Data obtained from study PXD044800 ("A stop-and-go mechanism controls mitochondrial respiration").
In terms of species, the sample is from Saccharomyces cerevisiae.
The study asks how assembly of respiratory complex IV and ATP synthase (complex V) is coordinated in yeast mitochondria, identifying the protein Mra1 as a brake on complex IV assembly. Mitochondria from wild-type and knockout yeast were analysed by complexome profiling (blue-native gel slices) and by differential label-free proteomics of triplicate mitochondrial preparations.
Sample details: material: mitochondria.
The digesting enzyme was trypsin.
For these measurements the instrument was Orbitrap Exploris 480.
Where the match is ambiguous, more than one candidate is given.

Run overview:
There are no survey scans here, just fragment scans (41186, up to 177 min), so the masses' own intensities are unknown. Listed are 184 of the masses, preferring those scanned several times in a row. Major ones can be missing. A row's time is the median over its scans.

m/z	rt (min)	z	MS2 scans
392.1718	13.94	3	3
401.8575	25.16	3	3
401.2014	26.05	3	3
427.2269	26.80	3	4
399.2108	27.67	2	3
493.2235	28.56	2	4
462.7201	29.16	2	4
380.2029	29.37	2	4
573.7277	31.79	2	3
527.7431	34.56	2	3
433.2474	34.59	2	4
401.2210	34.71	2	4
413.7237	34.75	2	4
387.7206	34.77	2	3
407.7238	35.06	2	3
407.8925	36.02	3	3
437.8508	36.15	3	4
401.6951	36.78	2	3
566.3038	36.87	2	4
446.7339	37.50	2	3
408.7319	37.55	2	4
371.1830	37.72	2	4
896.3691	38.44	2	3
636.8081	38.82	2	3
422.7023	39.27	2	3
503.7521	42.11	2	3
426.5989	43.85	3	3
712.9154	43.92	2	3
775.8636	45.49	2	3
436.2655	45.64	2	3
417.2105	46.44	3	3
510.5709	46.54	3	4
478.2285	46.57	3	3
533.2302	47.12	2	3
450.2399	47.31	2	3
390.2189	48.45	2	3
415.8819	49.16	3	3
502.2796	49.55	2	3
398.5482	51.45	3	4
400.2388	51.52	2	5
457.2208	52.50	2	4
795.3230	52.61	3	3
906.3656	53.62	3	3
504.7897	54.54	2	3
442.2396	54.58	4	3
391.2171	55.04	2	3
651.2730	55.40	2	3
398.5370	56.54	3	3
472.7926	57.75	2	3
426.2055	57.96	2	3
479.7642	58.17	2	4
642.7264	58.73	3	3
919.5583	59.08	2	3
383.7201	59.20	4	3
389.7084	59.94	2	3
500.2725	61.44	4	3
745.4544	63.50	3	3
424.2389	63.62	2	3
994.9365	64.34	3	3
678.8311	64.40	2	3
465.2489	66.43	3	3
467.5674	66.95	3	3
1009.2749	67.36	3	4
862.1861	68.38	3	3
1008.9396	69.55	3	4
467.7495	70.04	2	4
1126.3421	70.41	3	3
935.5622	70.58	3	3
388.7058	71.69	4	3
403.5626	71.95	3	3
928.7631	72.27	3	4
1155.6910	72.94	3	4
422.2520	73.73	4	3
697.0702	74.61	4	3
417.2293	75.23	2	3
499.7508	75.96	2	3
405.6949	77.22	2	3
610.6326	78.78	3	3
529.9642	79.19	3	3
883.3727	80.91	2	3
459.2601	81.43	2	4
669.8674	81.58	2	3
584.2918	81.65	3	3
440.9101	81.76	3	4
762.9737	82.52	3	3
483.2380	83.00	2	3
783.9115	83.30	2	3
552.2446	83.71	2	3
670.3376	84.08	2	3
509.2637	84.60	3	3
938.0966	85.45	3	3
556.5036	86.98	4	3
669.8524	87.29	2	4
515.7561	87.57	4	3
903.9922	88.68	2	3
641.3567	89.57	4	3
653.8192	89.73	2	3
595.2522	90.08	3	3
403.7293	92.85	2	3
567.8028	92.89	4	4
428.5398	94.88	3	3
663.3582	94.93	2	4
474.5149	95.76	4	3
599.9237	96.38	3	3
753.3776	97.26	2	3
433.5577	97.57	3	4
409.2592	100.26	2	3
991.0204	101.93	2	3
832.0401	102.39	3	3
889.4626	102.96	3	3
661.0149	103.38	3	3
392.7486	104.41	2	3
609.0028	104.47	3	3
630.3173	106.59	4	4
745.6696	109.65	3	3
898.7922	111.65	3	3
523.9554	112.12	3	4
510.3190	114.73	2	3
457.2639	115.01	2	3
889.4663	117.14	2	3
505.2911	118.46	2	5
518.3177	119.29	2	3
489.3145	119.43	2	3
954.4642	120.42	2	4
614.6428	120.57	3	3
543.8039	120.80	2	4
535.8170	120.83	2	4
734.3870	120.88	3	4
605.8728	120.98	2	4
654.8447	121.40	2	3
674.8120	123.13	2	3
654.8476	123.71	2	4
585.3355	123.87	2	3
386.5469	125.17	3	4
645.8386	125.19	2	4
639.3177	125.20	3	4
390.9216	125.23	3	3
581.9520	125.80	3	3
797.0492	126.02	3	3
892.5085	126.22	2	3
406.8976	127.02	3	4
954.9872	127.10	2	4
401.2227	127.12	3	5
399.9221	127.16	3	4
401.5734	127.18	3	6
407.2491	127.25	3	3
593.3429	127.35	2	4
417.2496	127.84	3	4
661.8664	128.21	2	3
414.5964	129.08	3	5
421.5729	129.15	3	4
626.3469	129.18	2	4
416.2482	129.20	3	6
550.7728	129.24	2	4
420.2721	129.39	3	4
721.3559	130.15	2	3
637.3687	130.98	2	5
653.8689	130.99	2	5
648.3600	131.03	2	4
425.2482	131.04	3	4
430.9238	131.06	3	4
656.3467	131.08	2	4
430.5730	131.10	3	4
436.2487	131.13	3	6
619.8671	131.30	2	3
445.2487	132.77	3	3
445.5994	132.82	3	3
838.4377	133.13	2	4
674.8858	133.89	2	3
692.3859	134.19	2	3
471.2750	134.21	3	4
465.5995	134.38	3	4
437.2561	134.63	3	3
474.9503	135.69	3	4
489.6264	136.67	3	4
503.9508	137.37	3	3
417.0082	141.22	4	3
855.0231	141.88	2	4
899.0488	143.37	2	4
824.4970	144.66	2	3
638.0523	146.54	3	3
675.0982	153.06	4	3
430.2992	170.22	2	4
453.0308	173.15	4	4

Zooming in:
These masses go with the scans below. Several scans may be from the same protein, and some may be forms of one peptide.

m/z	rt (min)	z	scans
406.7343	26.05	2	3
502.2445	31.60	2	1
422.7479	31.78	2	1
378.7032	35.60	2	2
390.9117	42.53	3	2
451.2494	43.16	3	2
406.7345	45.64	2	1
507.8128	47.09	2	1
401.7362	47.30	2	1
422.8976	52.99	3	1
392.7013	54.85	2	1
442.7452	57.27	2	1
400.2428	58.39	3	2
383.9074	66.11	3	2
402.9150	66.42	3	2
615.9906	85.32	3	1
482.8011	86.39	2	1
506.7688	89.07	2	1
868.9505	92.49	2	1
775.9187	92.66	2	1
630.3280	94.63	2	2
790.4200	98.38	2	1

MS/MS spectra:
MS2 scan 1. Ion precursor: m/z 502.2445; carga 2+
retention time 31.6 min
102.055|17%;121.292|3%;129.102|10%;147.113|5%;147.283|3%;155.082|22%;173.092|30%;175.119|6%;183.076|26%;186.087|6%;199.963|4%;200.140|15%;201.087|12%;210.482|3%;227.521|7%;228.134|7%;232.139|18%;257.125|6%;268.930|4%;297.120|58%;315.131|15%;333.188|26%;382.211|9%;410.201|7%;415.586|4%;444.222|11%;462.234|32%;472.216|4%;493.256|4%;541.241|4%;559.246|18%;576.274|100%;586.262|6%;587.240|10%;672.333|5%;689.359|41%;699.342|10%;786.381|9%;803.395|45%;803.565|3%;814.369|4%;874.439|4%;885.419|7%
Possible identities:
  EANLNETGR (0.99)
Interpreted peaks:
102.06  a1+
173.09  a2+
175.12  y1+
183.08  b2-H2O+
186.09  int AN
200.14  int NL-CO
201.09  b2+
228.13  int NL
232.14  y2+
297.12  b3-H2O+
315.13  b3+
333.19  y3+
410.20  b4-H2O+
444.22  y4-H2O+
462.23  y4+
559.25  y5-NH3+
576.27  y5+
672.33  y6-NH3+
689.36  y6+
786.38  y7-NH3+
803.40  y7+
874.44  y8+

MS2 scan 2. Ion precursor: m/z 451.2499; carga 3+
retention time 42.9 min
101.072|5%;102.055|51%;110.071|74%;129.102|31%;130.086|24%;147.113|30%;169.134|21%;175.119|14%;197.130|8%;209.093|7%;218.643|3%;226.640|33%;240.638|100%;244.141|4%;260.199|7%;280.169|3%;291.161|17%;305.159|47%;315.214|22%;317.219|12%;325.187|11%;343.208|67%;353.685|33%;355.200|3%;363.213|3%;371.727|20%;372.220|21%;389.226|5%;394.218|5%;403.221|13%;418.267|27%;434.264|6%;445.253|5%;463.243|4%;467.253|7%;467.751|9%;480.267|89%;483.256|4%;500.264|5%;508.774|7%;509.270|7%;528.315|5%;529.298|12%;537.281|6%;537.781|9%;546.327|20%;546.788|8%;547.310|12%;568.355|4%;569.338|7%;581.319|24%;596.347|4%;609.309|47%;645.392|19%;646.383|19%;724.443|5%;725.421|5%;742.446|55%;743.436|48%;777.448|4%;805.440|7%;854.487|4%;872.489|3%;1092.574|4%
Possible identities:
  RSVHEPVQTGLK selected as M+1 (0.85)
  something unlisted (0.15)
Interpreted peaks:
101.07  immonium Q
102.06  immonium E
110.07  immonium H
129.10  y1-H2O+
130.09  y1-NH3+
147.11  y1+
169.13  int PV-CO
197.13  int PV
240.64  b4++
244.14  b2+
260.20  y2+
305.16  b5++
315.21  a3+
317.22  y3+
325.19  int PVQ
343.21  b3+
353.69  b6++
363.21  y7-NH3++
371.73  y7++
394.22  b7-H2O++
403.22  b7++
418.27  y4+
463.24  b4-NH3+
467.25  b8++
467.75  b8++ iso1
480.27  b4+
483.26  int PVQTG
528.32  y5-H2O+
529.30  y5-NH3+
537.28  b10-H2O++
537.78  b10-H2O++ iso1
546.33  y5+
581.32  a5+
609.31  b5+
645.39  y6+
725.42  y7-NH3+
742.45  y7+
805.44  b7+

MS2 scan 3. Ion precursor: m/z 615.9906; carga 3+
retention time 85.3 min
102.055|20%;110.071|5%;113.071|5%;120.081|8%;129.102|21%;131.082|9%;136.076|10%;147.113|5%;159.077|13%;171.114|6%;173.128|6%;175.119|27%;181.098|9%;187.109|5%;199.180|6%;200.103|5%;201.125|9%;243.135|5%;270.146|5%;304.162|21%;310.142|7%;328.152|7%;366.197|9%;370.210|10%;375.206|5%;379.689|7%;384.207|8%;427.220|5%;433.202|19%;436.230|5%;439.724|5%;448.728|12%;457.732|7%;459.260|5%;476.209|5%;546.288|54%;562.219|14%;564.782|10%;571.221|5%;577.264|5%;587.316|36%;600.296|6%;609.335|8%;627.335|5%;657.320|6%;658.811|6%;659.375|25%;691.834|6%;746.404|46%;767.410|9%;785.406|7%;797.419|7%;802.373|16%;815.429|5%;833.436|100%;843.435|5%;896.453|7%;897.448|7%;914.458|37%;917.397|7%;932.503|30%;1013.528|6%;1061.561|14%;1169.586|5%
Possible identities:
  ASTKAQPTEVSSILEER (0.99)
Interpreted peaks:
102.06  immonium E
131.08  a2+
159.08  b2+
173.13  int SI-CO
175.12  y1+
187.11  int VS
200.10  int AQ
201.13  int SI
243.14  int LE
304.16  y2+
310.14  int PTE-H2O
328.15  int PTE
370.21  b4-H2O+
384.21  b8-H2O++
427.22  int PTEV
433.20  y3+
448.73  b9-H2O++
457.73  b9++
459.26  b5+
546.29  y4+
587.32  b6+
659.38  y5+
746.40  y6+
767.41  b8-H2O+
785.41  b8+
815.43  y7-H2O+
833.44  y7+
896.45  b9-H2O+
897.45  b9-H2O+ iso1
914.46  b9+
932.50  y8+
1013.53  b10+
1061.56  y9+
1169.59  b12-H2O+

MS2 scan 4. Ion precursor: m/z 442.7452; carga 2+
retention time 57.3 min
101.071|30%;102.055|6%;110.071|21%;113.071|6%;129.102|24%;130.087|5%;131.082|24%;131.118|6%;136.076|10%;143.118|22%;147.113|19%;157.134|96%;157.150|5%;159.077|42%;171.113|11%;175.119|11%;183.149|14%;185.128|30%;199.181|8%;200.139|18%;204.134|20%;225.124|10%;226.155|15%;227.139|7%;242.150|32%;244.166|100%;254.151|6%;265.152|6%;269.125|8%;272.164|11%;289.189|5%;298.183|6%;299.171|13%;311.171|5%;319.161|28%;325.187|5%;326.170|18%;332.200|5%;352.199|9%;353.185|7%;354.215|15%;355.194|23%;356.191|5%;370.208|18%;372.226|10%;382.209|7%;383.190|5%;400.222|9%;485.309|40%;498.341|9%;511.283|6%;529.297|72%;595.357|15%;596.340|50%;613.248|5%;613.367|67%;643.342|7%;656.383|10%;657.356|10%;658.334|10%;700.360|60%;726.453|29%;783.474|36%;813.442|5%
Possible identities:
  ALGNPIDGK (0.99)
Interpreted peaks:
129.10  y1-H2O+
130.09  y1-NH3+
147.11  y1+
157.13  a2+
185.13  b2+
204.13  y2+
242.15  b3+
265.15  y5++
269.13  int GNP
319.16  y3+
325.19  int NPI
326.17  int PID
356.19  b4+
382.21  int LGNP
383.19  int PIDG
511.28  y5-H2O+
529.30  y5+
643.34  y6+
700.36  y7+
813.44  y8+

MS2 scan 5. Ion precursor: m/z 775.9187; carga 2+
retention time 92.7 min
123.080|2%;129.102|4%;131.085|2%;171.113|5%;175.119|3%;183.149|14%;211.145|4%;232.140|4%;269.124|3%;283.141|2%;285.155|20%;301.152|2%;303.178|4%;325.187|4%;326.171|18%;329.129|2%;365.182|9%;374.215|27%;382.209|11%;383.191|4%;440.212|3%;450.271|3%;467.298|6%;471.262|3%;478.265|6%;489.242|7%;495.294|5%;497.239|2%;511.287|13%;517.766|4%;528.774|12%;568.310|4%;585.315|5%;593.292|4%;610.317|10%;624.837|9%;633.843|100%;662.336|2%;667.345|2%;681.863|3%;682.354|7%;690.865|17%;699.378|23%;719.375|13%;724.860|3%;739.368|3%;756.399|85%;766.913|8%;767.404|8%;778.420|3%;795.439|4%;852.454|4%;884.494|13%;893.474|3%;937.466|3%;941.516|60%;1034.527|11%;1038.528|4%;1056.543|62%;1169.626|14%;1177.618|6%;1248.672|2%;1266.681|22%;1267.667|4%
Possible identities:
  LGNPIDGKGPIDAAGR (0.99)
Interpreted peaks:
171.11  b2+
175.12  y1+
183.15  int PI-CO
211.15  int PI
232.14  y2+
269.12  int GNP
285.16  b3+
301.15  int DGK
303.18  y3+
325.19  int NPI
326.17  int PID
365.18  b4-NH3+
374.22  y4+
382.21  b4+
383.19  int PIDG
440.21  int NPID
467.30  a5+
471.26  y10++
478.27  b5-NH3+
489.24  y5+
495.29  b5+
511.29  int PIDGK
528.77  y11++
568.31  int PIDGKG
585.32  y12++
593.29  b6-NH3+
610.32  b6+
624.84  b13++
633.84  y13++
667.35  b7+
681.86  y14-H2O++
682.35  y7-NH3+
690.87  y14++
699.38  y7+
719.38  y15++
739.37  y8-NH3+
756.40  y8+
766.91  precursor-H2O++
767.40  precursor-NH3++
795.44  b8+
852.45  b9+
884.49  y9+
941.52  y10+
1038.53  y11-H2O+
1056.54  y11+
1169.63  y12+
1177.62  b12+
1266.68  y13+

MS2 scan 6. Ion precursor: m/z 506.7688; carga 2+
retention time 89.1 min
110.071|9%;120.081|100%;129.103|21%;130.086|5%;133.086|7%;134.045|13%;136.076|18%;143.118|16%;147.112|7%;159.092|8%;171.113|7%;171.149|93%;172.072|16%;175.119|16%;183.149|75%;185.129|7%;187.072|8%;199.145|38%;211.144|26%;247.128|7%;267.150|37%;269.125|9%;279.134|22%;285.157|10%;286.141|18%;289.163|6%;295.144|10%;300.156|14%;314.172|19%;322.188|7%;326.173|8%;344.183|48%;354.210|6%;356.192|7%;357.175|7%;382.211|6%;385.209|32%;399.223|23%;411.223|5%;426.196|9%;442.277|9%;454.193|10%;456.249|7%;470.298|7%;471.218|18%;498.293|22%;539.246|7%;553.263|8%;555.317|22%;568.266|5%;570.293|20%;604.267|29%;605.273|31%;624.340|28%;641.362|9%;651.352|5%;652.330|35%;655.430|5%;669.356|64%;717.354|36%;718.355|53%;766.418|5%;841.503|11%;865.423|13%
Possible identities:
  VVDALGNPID (0.99)
Interpreted peaks:
134.05  y1+
171.15  a2+
199.15  b2+
247.13  y2+
269.13  int GNP
285.16  int LGN
286.14  int VDA
300.16  int DAL
314.17  b3+
326.17  y3-H2O+
344.18  y3+
356.19  int ALGN
357.18  int DALG
382.21  int LGNP
385.21  b4+
399.22  int VDAL
470.30  a5+
498.29  b5+
555.32  b6+
641.36  a7+
651.35  b7-H2O+
652.33  b7-NH3+
669.36  b7+
766.42  b8+

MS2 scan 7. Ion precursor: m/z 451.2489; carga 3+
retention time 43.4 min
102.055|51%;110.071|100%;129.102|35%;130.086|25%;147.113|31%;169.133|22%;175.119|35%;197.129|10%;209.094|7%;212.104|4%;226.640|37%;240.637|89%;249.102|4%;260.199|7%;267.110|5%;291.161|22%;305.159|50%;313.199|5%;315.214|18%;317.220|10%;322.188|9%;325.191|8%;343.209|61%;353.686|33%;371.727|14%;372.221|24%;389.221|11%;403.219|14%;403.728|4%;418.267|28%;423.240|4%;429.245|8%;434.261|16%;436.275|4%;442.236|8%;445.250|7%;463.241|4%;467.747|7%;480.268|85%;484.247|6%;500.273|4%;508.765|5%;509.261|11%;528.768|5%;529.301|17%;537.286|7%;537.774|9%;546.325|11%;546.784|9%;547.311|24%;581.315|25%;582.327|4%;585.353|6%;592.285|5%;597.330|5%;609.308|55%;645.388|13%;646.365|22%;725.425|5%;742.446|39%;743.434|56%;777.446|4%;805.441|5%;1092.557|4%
Possible identities:
  RSVHEPVQ[Deamidated]TGLK (0.99)
Interpreted peaks:
102.06  immonium E
110.07  immonium H
129.10  y1-H2O+
130.09  y1-NH3+
147.11  y1+
169.13  int PV-CO
197.13  int PV
240.64  b4++
249.10  int HE-H2O
260.20  y2+
267.11  int HE
305.16  b5++
315.21  a3+
317.22  y3+
343.21  b3+
353.69  b6++
372.22  y7++
403.22  b7++
418.27  y4+
445.25  precursor-H2O+++
463.24  b4-NH3+
467.75  b8++
480.27  b4+
509.26  b9-H2O++
529.30  y5-H2O+
537.77  b10-H2O++
546.78  b10++
547.31  y5+
581.32  a5+
592.29  b5-NH3+
597.33  int PVQ[Deamidated]TGL
609.31  b5+
646.37  y6+
725.43  y7-H2O+
743.43  y7+
805.44  b7+
1092.56  b10+

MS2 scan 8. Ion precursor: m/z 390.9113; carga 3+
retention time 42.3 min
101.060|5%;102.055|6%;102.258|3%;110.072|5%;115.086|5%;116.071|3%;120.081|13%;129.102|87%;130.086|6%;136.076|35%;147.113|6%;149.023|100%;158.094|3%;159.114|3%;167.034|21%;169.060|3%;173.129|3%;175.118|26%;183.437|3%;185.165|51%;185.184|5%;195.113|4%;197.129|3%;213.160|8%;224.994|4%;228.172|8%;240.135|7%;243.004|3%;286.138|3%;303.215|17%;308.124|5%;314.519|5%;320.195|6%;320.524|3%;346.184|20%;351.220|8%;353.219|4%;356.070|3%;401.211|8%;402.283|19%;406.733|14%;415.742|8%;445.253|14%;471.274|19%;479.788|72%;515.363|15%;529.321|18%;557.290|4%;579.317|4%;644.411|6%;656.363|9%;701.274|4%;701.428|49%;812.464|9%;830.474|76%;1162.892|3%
Possible identities:
  LVKEGELVKR (0.99)
Interpreted peaks:
102.06  immonium E
158.09  y1-NH3+
175.12  y1+
185.17  a2+
213.16  b2+
228.17  int VK
303.22  y2+
320.20  y8+++
351.22  y6++
353.22  y9+++
402.28  y3+
406.73  y7-H2O++
415.74  y7++
471.27  y8-NH3++
479.79  y8++
515.36  y4+
529.32  y9++
644.41  y5+
656.36  b6+
701.43  y6+
812.46  y7-H2O+
830.47  y7+

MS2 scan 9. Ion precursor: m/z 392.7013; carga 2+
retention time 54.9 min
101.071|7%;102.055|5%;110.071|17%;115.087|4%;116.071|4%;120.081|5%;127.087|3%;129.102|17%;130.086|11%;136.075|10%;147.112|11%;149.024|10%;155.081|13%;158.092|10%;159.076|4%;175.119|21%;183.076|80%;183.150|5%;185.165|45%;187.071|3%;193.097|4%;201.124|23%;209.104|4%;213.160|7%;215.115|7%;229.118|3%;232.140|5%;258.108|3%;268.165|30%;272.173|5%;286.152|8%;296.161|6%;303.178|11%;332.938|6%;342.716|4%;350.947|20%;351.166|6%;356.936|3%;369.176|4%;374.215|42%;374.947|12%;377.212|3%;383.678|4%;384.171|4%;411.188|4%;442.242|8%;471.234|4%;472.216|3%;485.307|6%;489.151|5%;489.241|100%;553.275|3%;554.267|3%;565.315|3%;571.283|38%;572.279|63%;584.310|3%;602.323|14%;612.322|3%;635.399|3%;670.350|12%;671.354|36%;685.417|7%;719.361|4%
Compared with scan 5, this peptide measures about 766.43 Da lighter. The peaks in common include that scan's y1+, y2+, y3+, y4+ and y5+. Moved by the same mass: that scan's b12+ to 411.19 (b4+ here).
Possible identities:
  [Formyl]-GPIDAAGR (0.80)
  something unlisted (0.20)
Interpreted peaks:
155.08  a2+
158.09  y1-NH3+
159.08  int DA-CO
175.12  y1+
183.08  b2+
187.07  int DA
201.12  int ID-CO
215.12  y2-NH3+
229.12  int ID
232.14  y2+
258.11  int DAA
268.17  a3+
286.15  y3-NH3+
296.16  b3+
303.18  y3+
374.22  y4+
411.19  b4+
471.23  y5-H2O+
472.22  y5-NH3+
489.24  y5+
584.31  y6-H2O+
602.32  y6+

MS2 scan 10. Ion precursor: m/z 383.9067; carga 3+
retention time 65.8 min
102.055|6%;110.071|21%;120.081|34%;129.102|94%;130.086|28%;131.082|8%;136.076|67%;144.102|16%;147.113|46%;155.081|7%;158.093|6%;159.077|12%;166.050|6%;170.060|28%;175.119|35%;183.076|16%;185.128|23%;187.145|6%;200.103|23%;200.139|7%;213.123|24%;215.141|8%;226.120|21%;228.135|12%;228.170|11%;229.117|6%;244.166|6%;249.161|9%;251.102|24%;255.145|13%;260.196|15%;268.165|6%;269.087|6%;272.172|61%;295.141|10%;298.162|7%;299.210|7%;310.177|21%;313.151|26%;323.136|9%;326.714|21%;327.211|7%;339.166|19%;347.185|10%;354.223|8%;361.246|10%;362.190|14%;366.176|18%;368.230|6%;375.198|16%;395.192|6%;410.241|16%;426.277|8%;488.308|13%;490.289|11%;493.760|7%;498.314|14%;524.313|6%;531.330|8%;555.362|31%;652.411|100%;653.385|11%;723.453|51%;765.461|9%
Possible identities:
  AQVKAPGILPR (0.99)
Interpreted peaks:
158.09  y1-NH3+
175.12  y1+
183.08  b2-NH3+
200.10  b2+
226.12  int APG
255.15  y2-NH3+
268.17  int PGI
272.17  y2+
299.21  int VKA
326.71  y6++
368.23  y3-NH3+
410.24  b4-NH3+
426.28  y8++
488.31  b10++
531.33  y10-NH3++
555.36  y5+
652.41  y6+
723.45  y7+
765.46  b8+

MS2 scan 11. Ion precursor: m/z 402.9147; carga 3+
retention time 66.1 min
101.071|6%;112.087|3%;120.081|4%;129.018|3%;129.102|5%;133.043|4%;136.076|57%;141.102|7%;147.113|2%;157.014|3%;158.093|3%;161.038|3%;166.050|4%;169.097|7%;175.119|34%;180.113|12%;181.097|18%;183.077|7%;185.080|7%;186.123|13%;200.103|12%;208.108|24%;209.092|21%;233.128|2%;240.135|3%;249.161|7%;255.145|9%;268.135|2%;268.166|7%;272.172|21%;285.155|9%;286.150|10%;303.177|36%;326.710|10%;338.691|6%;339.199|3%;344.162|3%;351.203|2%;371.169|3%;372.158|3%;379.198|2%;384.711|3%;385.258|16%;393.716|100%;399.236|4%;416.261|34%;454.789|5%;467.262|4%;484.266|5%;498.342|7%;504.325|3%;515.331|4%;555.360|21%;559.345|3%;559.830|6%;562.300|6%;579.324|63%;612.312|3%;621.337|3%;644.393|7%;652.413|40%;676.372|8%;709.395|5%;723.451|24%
Against scan 10, this peptide measures about 57.02 Da heavier. Recurring here: that scan's b2+, y1+, y2+, y5+, y6+, y6++ and y7+. Shifted by that mass, divided by the ion's charge: scan 10's y8++ to 454.79.
Possible identities:
  AQVK[Carbamidomethyl]APGILPR (0.90)
Interpreted peaks:
101.07  immonium Q
112.09  immonium R-NH3
158.09  y1-NH3+
175.12  y1+
183.08  b2-NH3+
200.10  b2+
255.15  y2-NH3+
268.17  int PGI
272.17  y2+
326.71  y6++
385.26  y3+
454.79  y8++
467.26  b4-NH3+
498.34  y4+
504.33  y9++
555.36  y5+
652.41  y6+
709.40  b7+
723.45  y7+

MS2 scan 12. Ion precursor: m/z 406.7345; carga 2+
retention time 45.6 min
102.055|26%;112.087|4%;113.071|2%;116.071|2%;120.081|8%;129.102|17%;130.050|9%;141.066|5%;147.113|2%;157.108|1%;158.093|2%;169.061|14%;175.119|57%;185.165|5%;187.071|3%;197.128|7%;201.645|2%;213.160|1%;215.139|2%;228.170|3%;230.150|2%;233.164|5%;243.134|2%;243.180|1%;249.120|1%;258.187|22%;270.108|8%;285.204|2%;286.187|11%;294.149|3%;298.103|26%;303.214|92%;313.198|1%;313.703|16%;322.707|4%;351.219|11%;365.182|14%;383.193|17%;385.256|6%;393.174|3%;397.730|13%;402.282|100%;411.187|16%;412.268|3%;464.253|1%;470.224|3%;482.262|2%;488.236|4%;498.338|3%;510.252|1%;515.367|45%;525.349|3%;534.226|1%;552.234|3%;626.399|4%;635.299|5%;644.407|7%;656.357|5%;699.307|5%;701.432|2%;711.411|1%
Against scan 8, this peptide measures about 358.26 Da lighter. Shared peaks include scan 8's y1+, y2+, y3+, y4+, y5+, y6+ and y6++. Moved by the same mass: that scan's b6+ to 298.10 (b3+ here).
Possible identities:
  [Glu->pyro-Glu]-EGELVKR (0.90)
Interpreted peaks:
102.06  immonium E
112.09  immonium R-NH3
141.07  a2+
157.11  y1-H2O+
158.09  y1-NH3+
169.06  b2+
175.12  y1+
185.17  int LV-CO
187.07  int GE
213.16  int LV
215.14  int EL-CO
228.17  int VK
243.13  int EL
258.19  y4++
270.11  a3+
285.20  y2-H2O+
286.19  y2-NH3+
298.10  b3+
303.21  y2+
313.70  y5-H2O++
322.71  y5++
351.22  y6++
383.19  a4+
385.26  y3-NH3+
393.17  b4-H2O+
397.73  precursor-H2O++
402.28  y3+
411.19  b4+
482.26  a5+
498.34  y4-NH3+
510.25  b5+
515.37  y4+
626.40  y5-H2O+
644.41  y5+
701.43  y6+

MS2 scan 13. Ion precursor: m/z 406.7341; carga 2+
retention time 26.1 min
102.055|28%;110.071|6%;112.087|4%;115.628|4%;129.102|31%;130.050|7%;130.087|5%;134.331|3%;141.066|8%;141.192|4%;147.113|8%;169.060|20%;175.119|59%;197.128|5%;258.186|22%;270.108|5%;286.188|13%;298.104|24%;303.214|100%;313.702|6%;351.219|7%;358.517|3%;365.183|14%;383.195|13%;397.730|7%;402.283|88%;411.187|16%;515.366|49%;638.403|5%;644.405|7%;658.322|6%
Same precursor as scan 12, but 20 min earlier. The peaks in common include that scan's b4+, y1+, y2+, y3+, y4+, y4++, y5+ and y6++.
Possible identities:
  [Glu->pyro-Glu]-EGELVKR (0.90)
Interpreted peaks:
102.06  immonium E
112.09  immonium R-NH3
141.07  a2+
169.06  b2+
175.12  y1+
258.19  y4++
270.11  a3+
286.19  y2-NH3+
298.10  b3+
303.21  y2+
313.70  y5-H2O++
351.22  y6++
383.20  a4+
397.73  precursor-H2O++
402.28  y3+
411.19  b4+
515.37  y4+
644.41  y5+

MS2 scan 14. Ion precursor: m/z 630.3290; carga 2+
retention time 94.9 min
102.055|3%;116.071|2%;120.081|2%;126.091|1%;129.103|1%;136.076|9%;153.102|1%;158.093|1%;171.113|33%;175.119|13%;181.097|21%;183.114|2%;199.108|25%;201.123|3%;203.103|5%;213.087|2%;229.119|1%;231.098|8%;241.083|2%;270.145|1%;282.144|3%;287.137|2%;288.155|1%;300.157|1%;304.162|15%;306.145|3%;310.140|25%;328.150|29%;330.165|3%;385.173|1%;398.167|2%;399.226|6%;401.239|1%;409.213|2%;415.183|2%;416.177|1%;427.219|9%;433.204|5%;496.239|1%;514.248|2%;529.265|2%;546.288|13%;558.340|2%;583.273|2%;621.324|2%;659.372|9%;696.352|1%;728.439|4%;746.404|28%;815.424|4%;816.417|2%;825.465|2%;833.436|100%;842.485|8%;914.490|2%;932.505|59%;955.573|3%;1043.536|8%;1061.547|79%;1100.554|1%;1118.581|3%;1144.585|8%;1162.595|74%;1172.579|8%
Against scan 3, the neutral mass is about 586.31 Da lighter. The peaks in common include scan 3's y2+, y3+, y4+, y5+, y6+, y7+, y8+ and y9+. Moved by the same mass: scan 3's b9+ to 328.15 (b3+ here), b10+ to 427.22 (b4+ here).
Possible identities:
  PTEVSSILEER (0.99)
Interpreted peaks:
102.06  immonium E
158.09  y1-NH3+
171.11  a2+
175.12  y1+
181.10  b2-H2O+
183.11  int SI-H2O
199.11  b2+
201.12  int SI
203.10  int TE-CO
213.09  int TE-H2O
229.12  int EV
231.10  int TE
270.15  int SSI-H2O
287.14  y2-NH3+
288.16  int SSI
300.16  a3+
304.16  y2+
310.14  b3-H2O+
328.15  b3+
330.17  int TEV
399.23  a4+
401.24  int SSIL
416.18  y3-NH3+
427.22  b4+
433.20  y3+
496.24  b5-H2O+
514.25  b5+
529.27  y4-NH3+
546.29  y4+
583.27  b6-H2O+
621.32  precursor-H2O++
659.37  y5+
696.35  b7-H2O+
746.40  y6+
815.42  y7-H2O+
816.42  y7-NH3+
833.44  y7+
914.49  y8-H2O+
932.51  y8+
1043.54  y9-H2O+
1061.55  y9+
1144.59  y10-H2O+
1162.60  y10+

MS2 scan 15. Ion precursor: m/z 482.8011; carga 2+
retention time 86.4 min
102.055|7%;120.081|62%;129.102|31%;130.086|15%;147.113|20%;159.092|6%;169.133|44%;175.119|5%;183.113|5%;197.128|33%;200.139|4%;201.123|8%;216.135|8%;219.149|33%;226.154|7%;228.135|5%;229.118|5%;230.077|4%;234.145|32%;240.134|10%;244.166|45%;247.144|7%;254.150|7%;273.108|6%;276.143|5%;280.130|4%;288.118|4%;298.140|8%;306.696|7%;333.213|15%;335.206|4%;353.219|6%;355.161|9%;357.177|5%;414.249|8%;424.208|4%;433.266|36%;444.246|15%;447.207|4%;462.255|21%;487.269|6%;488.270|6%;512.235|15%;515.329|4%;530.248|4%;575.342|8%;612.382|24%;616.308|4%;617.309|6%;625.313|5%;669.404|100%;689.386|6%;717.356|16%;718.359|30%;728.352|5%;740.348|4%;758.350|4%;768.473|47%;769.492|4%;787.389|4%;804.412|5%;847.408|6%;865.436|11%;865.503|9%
Possible identities:
  VPVGPGLLGR (0.99)
Interpreted peaks:
169.13  a2+
175.12  y1+
197.13  b2+
254.15  int PVG
306.70  y6++
335.21  y7++
353.22  b4+
433.27  y9++
515.33  y5+
612.38  y6+
669.40  y7+
768.47  y8+

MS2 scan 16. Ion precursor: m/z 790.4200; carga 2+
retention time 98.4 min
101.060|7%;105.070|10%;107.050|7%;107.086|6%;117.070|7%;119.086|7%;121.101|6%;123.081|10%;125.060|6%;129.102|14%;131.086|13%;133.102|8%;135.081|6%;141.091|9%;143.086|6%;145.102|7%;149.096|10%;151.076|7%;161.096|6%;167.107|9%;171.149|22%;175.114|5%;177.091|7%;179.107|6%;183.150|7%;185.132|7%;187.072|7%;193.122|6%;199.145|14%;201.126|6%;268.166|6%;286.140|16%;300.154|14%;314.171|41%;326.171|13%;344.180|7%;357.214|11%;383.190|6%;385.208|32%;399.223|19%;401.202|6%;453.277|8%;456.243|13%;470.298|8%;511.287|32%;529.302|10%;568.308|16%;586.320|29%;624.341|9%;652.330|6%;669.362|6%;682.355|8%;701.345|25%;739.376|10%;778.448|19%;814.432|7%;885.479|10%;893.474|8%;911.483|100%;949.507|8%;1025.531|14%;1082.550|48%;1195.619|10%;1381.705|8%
Against scan 6, this peptide measures about 567.30 Da heavier. Shared peaks include scan 6's b2+, b3+, b4+, b7+ and y3+. Moved by the same mass: that scan's y1+ to 701.35 (y7+ here), y2+ to 814.43 (y8+ here).
Possible identities:
  VVDALGNPIDGKGPID (0.99)
Interpreted peaks:
171.15  a2+
187.07  int DA
199.15  b2+
268.17  int GPI
286.14  int VDA
300.15  int DAL
314.17  b3+
326.17  y3-H2O+
344.18  y3+
357.21  a4+
383.19  y4-H2O+
385.21  b4+
399.22  int VDAL
401.20  y4+
456.24  y9++
511.29  y5-H2O+
529.30  y5+
568.31  y6-H2O+
586.32  y6+
652.33  b7-NH3+
669.36  b7+
682.36  y14-H2O++
701.35  y7+
814.43  y8+
893.47  y9-H2O+
911.48  y9+
1025.53  y10+
1082.55  y11+
1195.62  y12+
1381.71  y14+

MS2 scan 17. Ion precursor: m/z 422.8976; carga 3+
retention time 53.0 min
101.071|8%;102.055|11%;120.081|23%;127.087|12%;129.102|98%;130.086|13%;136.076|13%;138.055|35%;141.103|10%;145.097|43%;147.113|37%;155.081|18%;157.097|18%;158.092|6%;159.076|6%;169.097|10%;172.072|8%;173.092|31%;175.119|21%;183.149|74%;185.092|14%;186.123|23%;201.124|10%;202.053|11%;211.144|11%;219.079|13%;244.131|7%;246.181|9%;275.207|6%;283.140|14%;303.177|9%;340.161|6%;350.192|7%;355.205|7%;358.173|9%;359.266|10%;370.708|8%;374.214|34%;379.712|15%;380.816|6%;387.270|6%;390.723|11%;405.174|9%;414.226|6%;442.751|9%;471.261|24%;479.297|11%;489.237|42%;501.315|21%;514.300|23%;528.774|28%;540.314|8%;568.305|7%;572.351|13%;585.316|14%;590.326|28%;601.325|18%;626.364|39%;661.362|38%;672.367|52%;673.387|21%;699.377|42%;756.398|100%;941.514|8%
Against scan 5, this peptide measures about 284.15 Da lighter. The peaks in common include that scan's y4+, y5+, y7+, y8+, y10+, y10++, y11++ and y12++. Moved by the same mass: that scan's b5+ to 211.14 (b2+ here), b9+ to 568.31 (b6+ here).
Possible identities:
  PIDGKGPIDAAGR (0.99)
Interpreted peaks:
158.09  y1-NH3+
175.12  y1+
183.15  a2+
211.14  b2+
303.18  y3+
350.19  y7++
358.17  int DGKG
374.21  y4+
442.75  y9++
471.26  y10++
489.24  y5+
528.77  y11++
540.31  a6+
568.31  b6+
585.32  y12++
699.38  y7+
756.40  y8+
941.51  y10+

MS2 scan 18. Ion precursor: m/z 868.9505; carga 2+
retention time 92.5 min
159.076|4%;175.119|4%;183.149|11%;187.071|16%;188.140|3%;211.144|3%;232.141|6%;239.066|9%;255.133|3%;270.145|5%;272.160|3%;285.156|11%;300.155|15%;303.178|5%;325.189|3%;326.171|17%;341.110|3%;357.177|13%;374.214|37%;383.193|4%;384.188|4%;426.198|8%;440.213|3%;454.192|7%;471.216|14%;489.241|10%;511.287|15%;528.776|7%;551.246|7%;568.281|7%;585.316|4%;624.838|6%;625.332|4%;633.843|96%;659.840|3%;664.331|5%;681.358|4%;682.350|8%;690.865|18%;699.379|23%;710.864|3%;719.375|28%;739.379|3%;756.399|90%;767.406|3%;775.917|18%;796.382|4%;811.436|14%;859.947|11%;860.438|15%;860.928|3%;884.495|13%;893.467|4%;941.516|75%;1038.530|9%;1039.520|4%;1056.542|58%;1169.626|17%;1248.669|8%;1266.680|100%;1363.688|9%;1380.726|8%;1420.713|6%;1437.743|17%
Compared with scan 5, this peptide measures about 186.06 Da heavier. Shared peaks include scan 5's y11+, y11++, y12+, y12++, y13+, y13++, y14++ and y15++. Moved by the same mass: that scan's b2+ to 357.18 (b4+ here), b3+ to 471.22 (b5+ here), b5+ to 681.36 (b7+ here), b6+ to 796.38 (b8+ here), b9+ to 1038.53 (b11+ here).
Possible identities:
  DALGNPIDGKGPIDAAGR (0.99)
Interpreted peaks:
159.08  a2+
175.12  y1+
183.15  int PI-CO
187.07  b2+
211.14  int PI
232.14  y2+
272.16  a3+
285.16  int LGN
300.16  b3+
303.18  y3+
325.19  int NPI
326.17  int PID
357.18  b4+
374.21  y4+
383.19  int PIDG
440.21  int NPID
454.19  b5-NH3+
471.22  b5+
489.24  y5+
511.29  int PIDGK
528.78  y11++
551.25  b6-NH3+
585.32  y12++
624.84  b13++
625.33  y13-NH3++
633.84  y13++
664.33  b7-NH3+
681.36  b7+
682.35  b14++
690.87  y14++
699.38  y7+
710.86  y15-NH3++
719.38  y15++
739.38  y8-NH3+
756.40  y8+
767.41  y16-NH3++
775.92  y16++
796.38  b8+
811.44  y17++
859.95  precursor-H2O++
860.44  precursor-NH3++
884.50  y9+
941.52  y10+
1038.53  b11+
1039.52  y11-NH3+
1056.54  y11+
1169.63  y12+
1248.67  b13+
1266.68  y13+
1363.69  b14+
1380.73  y14+
1420.71  y15-NH3+
1437.74  y15+

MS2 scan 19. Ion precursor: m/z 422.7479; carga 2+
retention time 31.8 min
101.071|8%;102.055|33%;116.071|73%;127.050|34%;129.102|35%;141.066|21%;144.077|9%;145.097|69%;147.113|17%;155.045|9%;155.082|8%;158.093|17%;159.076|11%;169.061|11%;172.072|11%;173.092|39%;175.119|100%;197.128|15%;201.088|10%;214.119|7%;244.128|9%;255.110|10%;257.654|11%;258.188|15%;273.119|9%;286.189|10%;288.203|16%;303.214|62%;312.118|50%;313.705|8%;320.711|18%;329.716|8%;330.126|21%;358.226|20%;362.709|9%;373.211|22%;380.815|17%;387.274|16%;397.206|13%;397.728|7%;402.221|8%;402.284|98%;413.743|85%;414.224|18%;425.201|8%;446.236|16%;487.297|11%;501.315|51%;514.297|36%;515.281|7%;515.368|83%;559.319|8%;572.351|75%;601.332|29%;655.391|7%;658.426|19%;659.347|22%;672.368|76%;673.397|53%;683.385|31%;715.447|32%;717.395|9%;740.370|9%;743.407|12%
Relative to scan 12, the neutral mass is about 32.03 Da heavier. Recurring here: scan 12's y1+, y2+, y3+, y4+ and y4++. Shifted by that mass: that scan's b3+ to 330.13.
Possible identities:
  EGE[Methyl]LVKR (0.90)
Interpreted peaks:
102.06  a1+
158.09  y1-NH3+
159.08  a2+
169.06  b2-H2O+
173.09  int GE[Methyl]-CO
175.12  y1+
201.09  int GE[Methyl]
258.19  y4++
286.19  y2-NH3+
303.21  y2+
312.12  b3-H2O+
320.71  y5-H2O++
329.72  y5++
330.13  b3+
358.23  y6++
402.28  y3+
413.74  precursor-H2O++
425.20  b4-H2O+
515.37  y4+
658.43  y5+
715.45  y6+

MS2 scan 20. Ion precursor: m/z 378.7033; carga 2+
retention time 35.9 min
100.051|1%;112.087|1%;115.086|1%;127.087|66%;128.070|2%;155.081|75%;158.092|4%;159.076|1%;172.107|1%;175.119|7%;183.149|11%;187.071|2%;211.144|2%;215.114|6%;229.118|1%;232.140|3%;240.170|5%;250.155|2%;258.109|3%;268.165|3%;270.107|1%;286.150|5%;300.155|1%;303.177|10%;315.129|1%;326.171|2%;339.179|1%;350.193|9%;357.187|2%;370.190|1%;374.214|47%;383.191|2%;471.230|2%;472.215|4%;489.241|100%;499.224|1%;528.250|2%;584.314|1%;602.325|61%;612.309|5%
Against scan 17, the neutral mass is about 510.28 Da lighter. The peaks in common include that scan's y1+, y3+, y4+, y5+ and y7++.
Possible identities:
  GPIDAAGR (0.99)
Interpreted peaks:
112.09  immonium R-NH3
127.09  a2+
155.08  b2+
158.09  y1-NH3+
159.08  int DA-CO
175.12  y1+
183.15  int PI-CO
187.07  int DA
211.14  int PI
215.11  y2-NH3+
229.12  int ID
232.14  y2+
240.17  a3+
250.16  b3-H2O+
258.11  int DAA
268.17  b3+
286.15  y3-NH3+
300.16  int IDA
303.18  y3+
315.13  int DAAG
326.17  int PID
350.19  y7++
357.19  y4-NH3+
370.19  precursor-NH3++
374.21  y4+
383.19  b4+
471.23  y5-H2O+
472.22  y5-NH3+
489.24  y5+
584.31  y6-H2O+
602.33  y6+

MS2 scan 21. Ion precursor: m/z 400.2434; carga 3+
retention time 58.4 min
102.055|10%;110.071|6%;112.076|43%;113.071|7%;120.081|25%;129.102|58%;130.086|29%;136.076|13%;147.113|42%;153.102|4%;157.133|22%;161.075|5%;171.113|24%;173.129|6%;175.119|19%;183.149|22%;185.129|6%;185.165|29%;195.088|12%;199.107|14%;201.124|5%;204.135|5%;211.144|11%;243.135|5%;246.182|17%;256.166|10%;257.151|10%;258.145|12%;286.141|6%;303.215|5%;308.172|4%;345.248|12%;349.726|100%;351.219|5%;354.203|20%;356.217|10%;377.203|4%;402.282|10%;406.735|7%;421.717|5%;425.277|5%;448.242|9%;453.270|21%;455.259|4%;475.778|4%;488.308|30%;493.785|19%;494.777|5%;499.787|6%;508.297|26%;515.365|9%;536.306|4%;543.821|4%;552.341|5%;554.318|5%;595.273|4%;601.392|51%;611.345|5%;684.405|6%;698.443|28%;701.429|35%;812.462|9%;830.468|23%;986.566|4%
Relative to scan 8, this peptide measures about 28.00 Da heavier. Recurring here: scan 8's y1+, y2+, y3+, y4+, y6+, y6++ and y7+. Shifted by that mass, divided by the ion's charge: scan 8's y8++ to 493.79.
Possible identities:
  LVK[Formyl]EGELVKR (0.85)
  something unlisted (0.15)
Interpreted peaks:
102.06  immonium E
175.12  y1+
185.13  b3++
185.17  a2+
303.22  y2+
351.22  y6++
402.28  y3+
406.74  y7-H2O++
493.79  y8++
515.37  y4+
684.41  y6-NH3+
701.43  y6+
812.46  y7-H2O+
830.47  y7+
986.57  y8+

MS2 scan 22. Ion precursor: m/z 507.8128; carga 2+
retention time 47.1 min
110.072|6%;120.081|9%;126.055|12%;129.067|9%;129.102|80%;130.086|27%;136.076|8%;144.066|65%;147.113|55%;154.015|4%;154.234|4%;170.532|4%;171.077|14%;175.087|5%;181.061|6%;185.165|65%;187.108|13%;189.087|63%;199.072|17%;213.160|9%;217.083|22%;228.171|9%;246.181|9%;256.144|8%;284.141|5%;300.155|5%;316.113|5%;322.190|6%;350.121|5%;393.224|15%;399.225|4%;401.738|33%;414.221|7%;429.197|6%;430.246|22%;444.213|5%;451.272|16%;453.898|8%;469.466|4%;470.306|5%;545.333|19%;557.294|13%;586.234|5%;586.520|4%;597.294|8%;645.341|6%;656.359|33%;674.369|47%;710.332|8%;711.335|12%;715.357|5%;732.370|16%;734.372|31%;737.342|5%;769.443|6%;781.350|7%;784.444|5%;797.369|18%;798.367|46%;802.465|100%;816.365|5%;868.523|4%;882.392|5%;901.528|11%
Against scan 8, the neutral mass is about 156.10 Da lighter. Recurring here: that scan's b2+ and b6+. Shifted by that mass, divided by the ion's charge: scan 8's y2+ to 147.11 (y1+ here), y3+ to 246.18 (y2+ here), y6+ to 545.33 (y5+ here), y7+ to 674.37 (y6+ here), y8++ to 401.74 (y7++ here).
Possible identities:
  LVKEGELVK (0.99)
Interpreted peaks:
129.10  y1-H2O+
130.09  y1-NH3+
147.11  y1+
185.17  a2+
213.16  b2+
228.17  y2-H2O+
246.18  y2+
300.16  int GEL
316.11  int EGE
393.22  y7-NH3++
399.23  int GELV
401.74  y7++
429.20  int EGEL
451.27  y8++
470.31  b4+
545.33  y5+
656.36  b6+
674.37  y6+
769.44  b7+
784.44  y7-H2O+
802.47  y7+
868.52  b8+
901.53  y8+

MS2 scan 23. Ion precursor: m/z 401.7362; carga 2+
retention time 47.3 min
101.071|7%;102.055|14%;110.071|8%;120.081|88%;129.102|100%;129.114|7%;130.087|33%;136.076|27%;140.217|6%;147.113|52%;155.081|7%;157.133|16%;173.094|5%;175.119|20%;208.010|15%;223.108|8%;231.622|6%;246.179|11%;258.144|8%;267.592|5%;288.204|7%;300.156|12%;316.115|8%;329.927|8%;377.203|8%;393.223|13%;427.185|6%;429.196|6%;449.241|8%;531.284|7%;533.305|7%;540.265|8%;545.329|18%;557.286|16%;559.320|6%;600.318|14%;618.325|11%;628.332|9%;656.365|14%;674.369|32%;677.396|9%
Relative to scan 22, the neutral mass is about 212.15 Da lighter. The peaks in common include scan 22's y1+, y2+, y5+ and y6+. Moved by the same mass: scan 22's b7+ to 557.29 (b5+ here), b8+ to 656.37 (b6+ here).
Possible identities:
  KEGELVK (0.95)
Interpreted peaks:
102.06  immonium E
129.10  y1-H2O+
130.09  y1-NH3+
147.11  y1+
246.18  y2+
258.14  b2+
300.16  int GEL
316.12  int EGE
393.22  precursor-NH3++
427.19  b4-NH3+
429.20  int EGEL
540.27  b5-NH3+
545.33  y5+
557.29  b5+
656.37  b6+
674.37  y6+

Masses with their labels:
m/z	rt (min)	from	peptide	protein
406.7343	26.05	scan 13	[Glu->pyro-Glu]-EGELVKR	ATP1
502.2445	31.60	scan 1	EANLNETGR	ATP1
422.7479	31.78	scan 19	EGE[Methyl]LVKR	ATP1
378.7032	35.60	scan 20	GPIDAAGR	ATP1
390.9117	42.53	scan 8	LVKEGELVKR	ATP1
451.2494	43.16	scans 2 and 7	RSVHEPVQ[Deamidated]TGLK	ATP1
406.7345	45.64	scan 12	[Glu->pyro-Glu]-EGELVKR	ATP1
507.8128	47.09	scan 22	LVKEGELVK	ATP1
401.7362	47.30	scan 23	KEGELVK	ATP1
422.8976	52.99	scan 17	PIDGKGPIDAAGR	ATP1
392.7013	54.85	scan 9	[Formyl]-GPIDAAGR (uncertain)	ATP1, if the peptide is right
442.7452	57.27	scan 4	ALGNPIDGK	ATP1
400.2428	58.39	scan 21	LVK[Formyl]EGELVKR	ATP1
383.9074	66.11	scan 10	AQVKAPGILPR	ATP1
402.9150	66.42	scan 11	AQVK[Carbamidomethyl]APGILPR	ATP1
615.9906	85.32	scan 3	ASTKAQPTEVSSILEER	ATP1
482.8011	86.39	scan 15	VPVGPGLLGR	ATP1
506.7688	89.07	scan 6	VVDALGNPID	ATP1
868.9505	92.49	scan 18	DALGNPIDGKGPIDAAGR	ATP1
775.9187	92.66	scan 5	LGNPIDGKGPIDAAGR	ATP1
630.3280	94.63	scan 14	PTEVSSILEER	ATP1
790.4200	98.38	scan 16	VVDALGNPIDGKGPID	ATP1

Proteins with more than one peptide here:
- Scans 1, 2, 3, 4, 5, 6, 7, 8, 10, 11, 12, 13, 14, 15, 16, 17, 18, 19, 20, 21, 22 and 23: 17 peptides of ATP synthase subunit alpha, mitochondrial (ATP1, P07251). These scans cover residues 36-52, 59-67, 118-127, 134-163 and 166-188 of its 545 residues. Scan 9 may belong here too.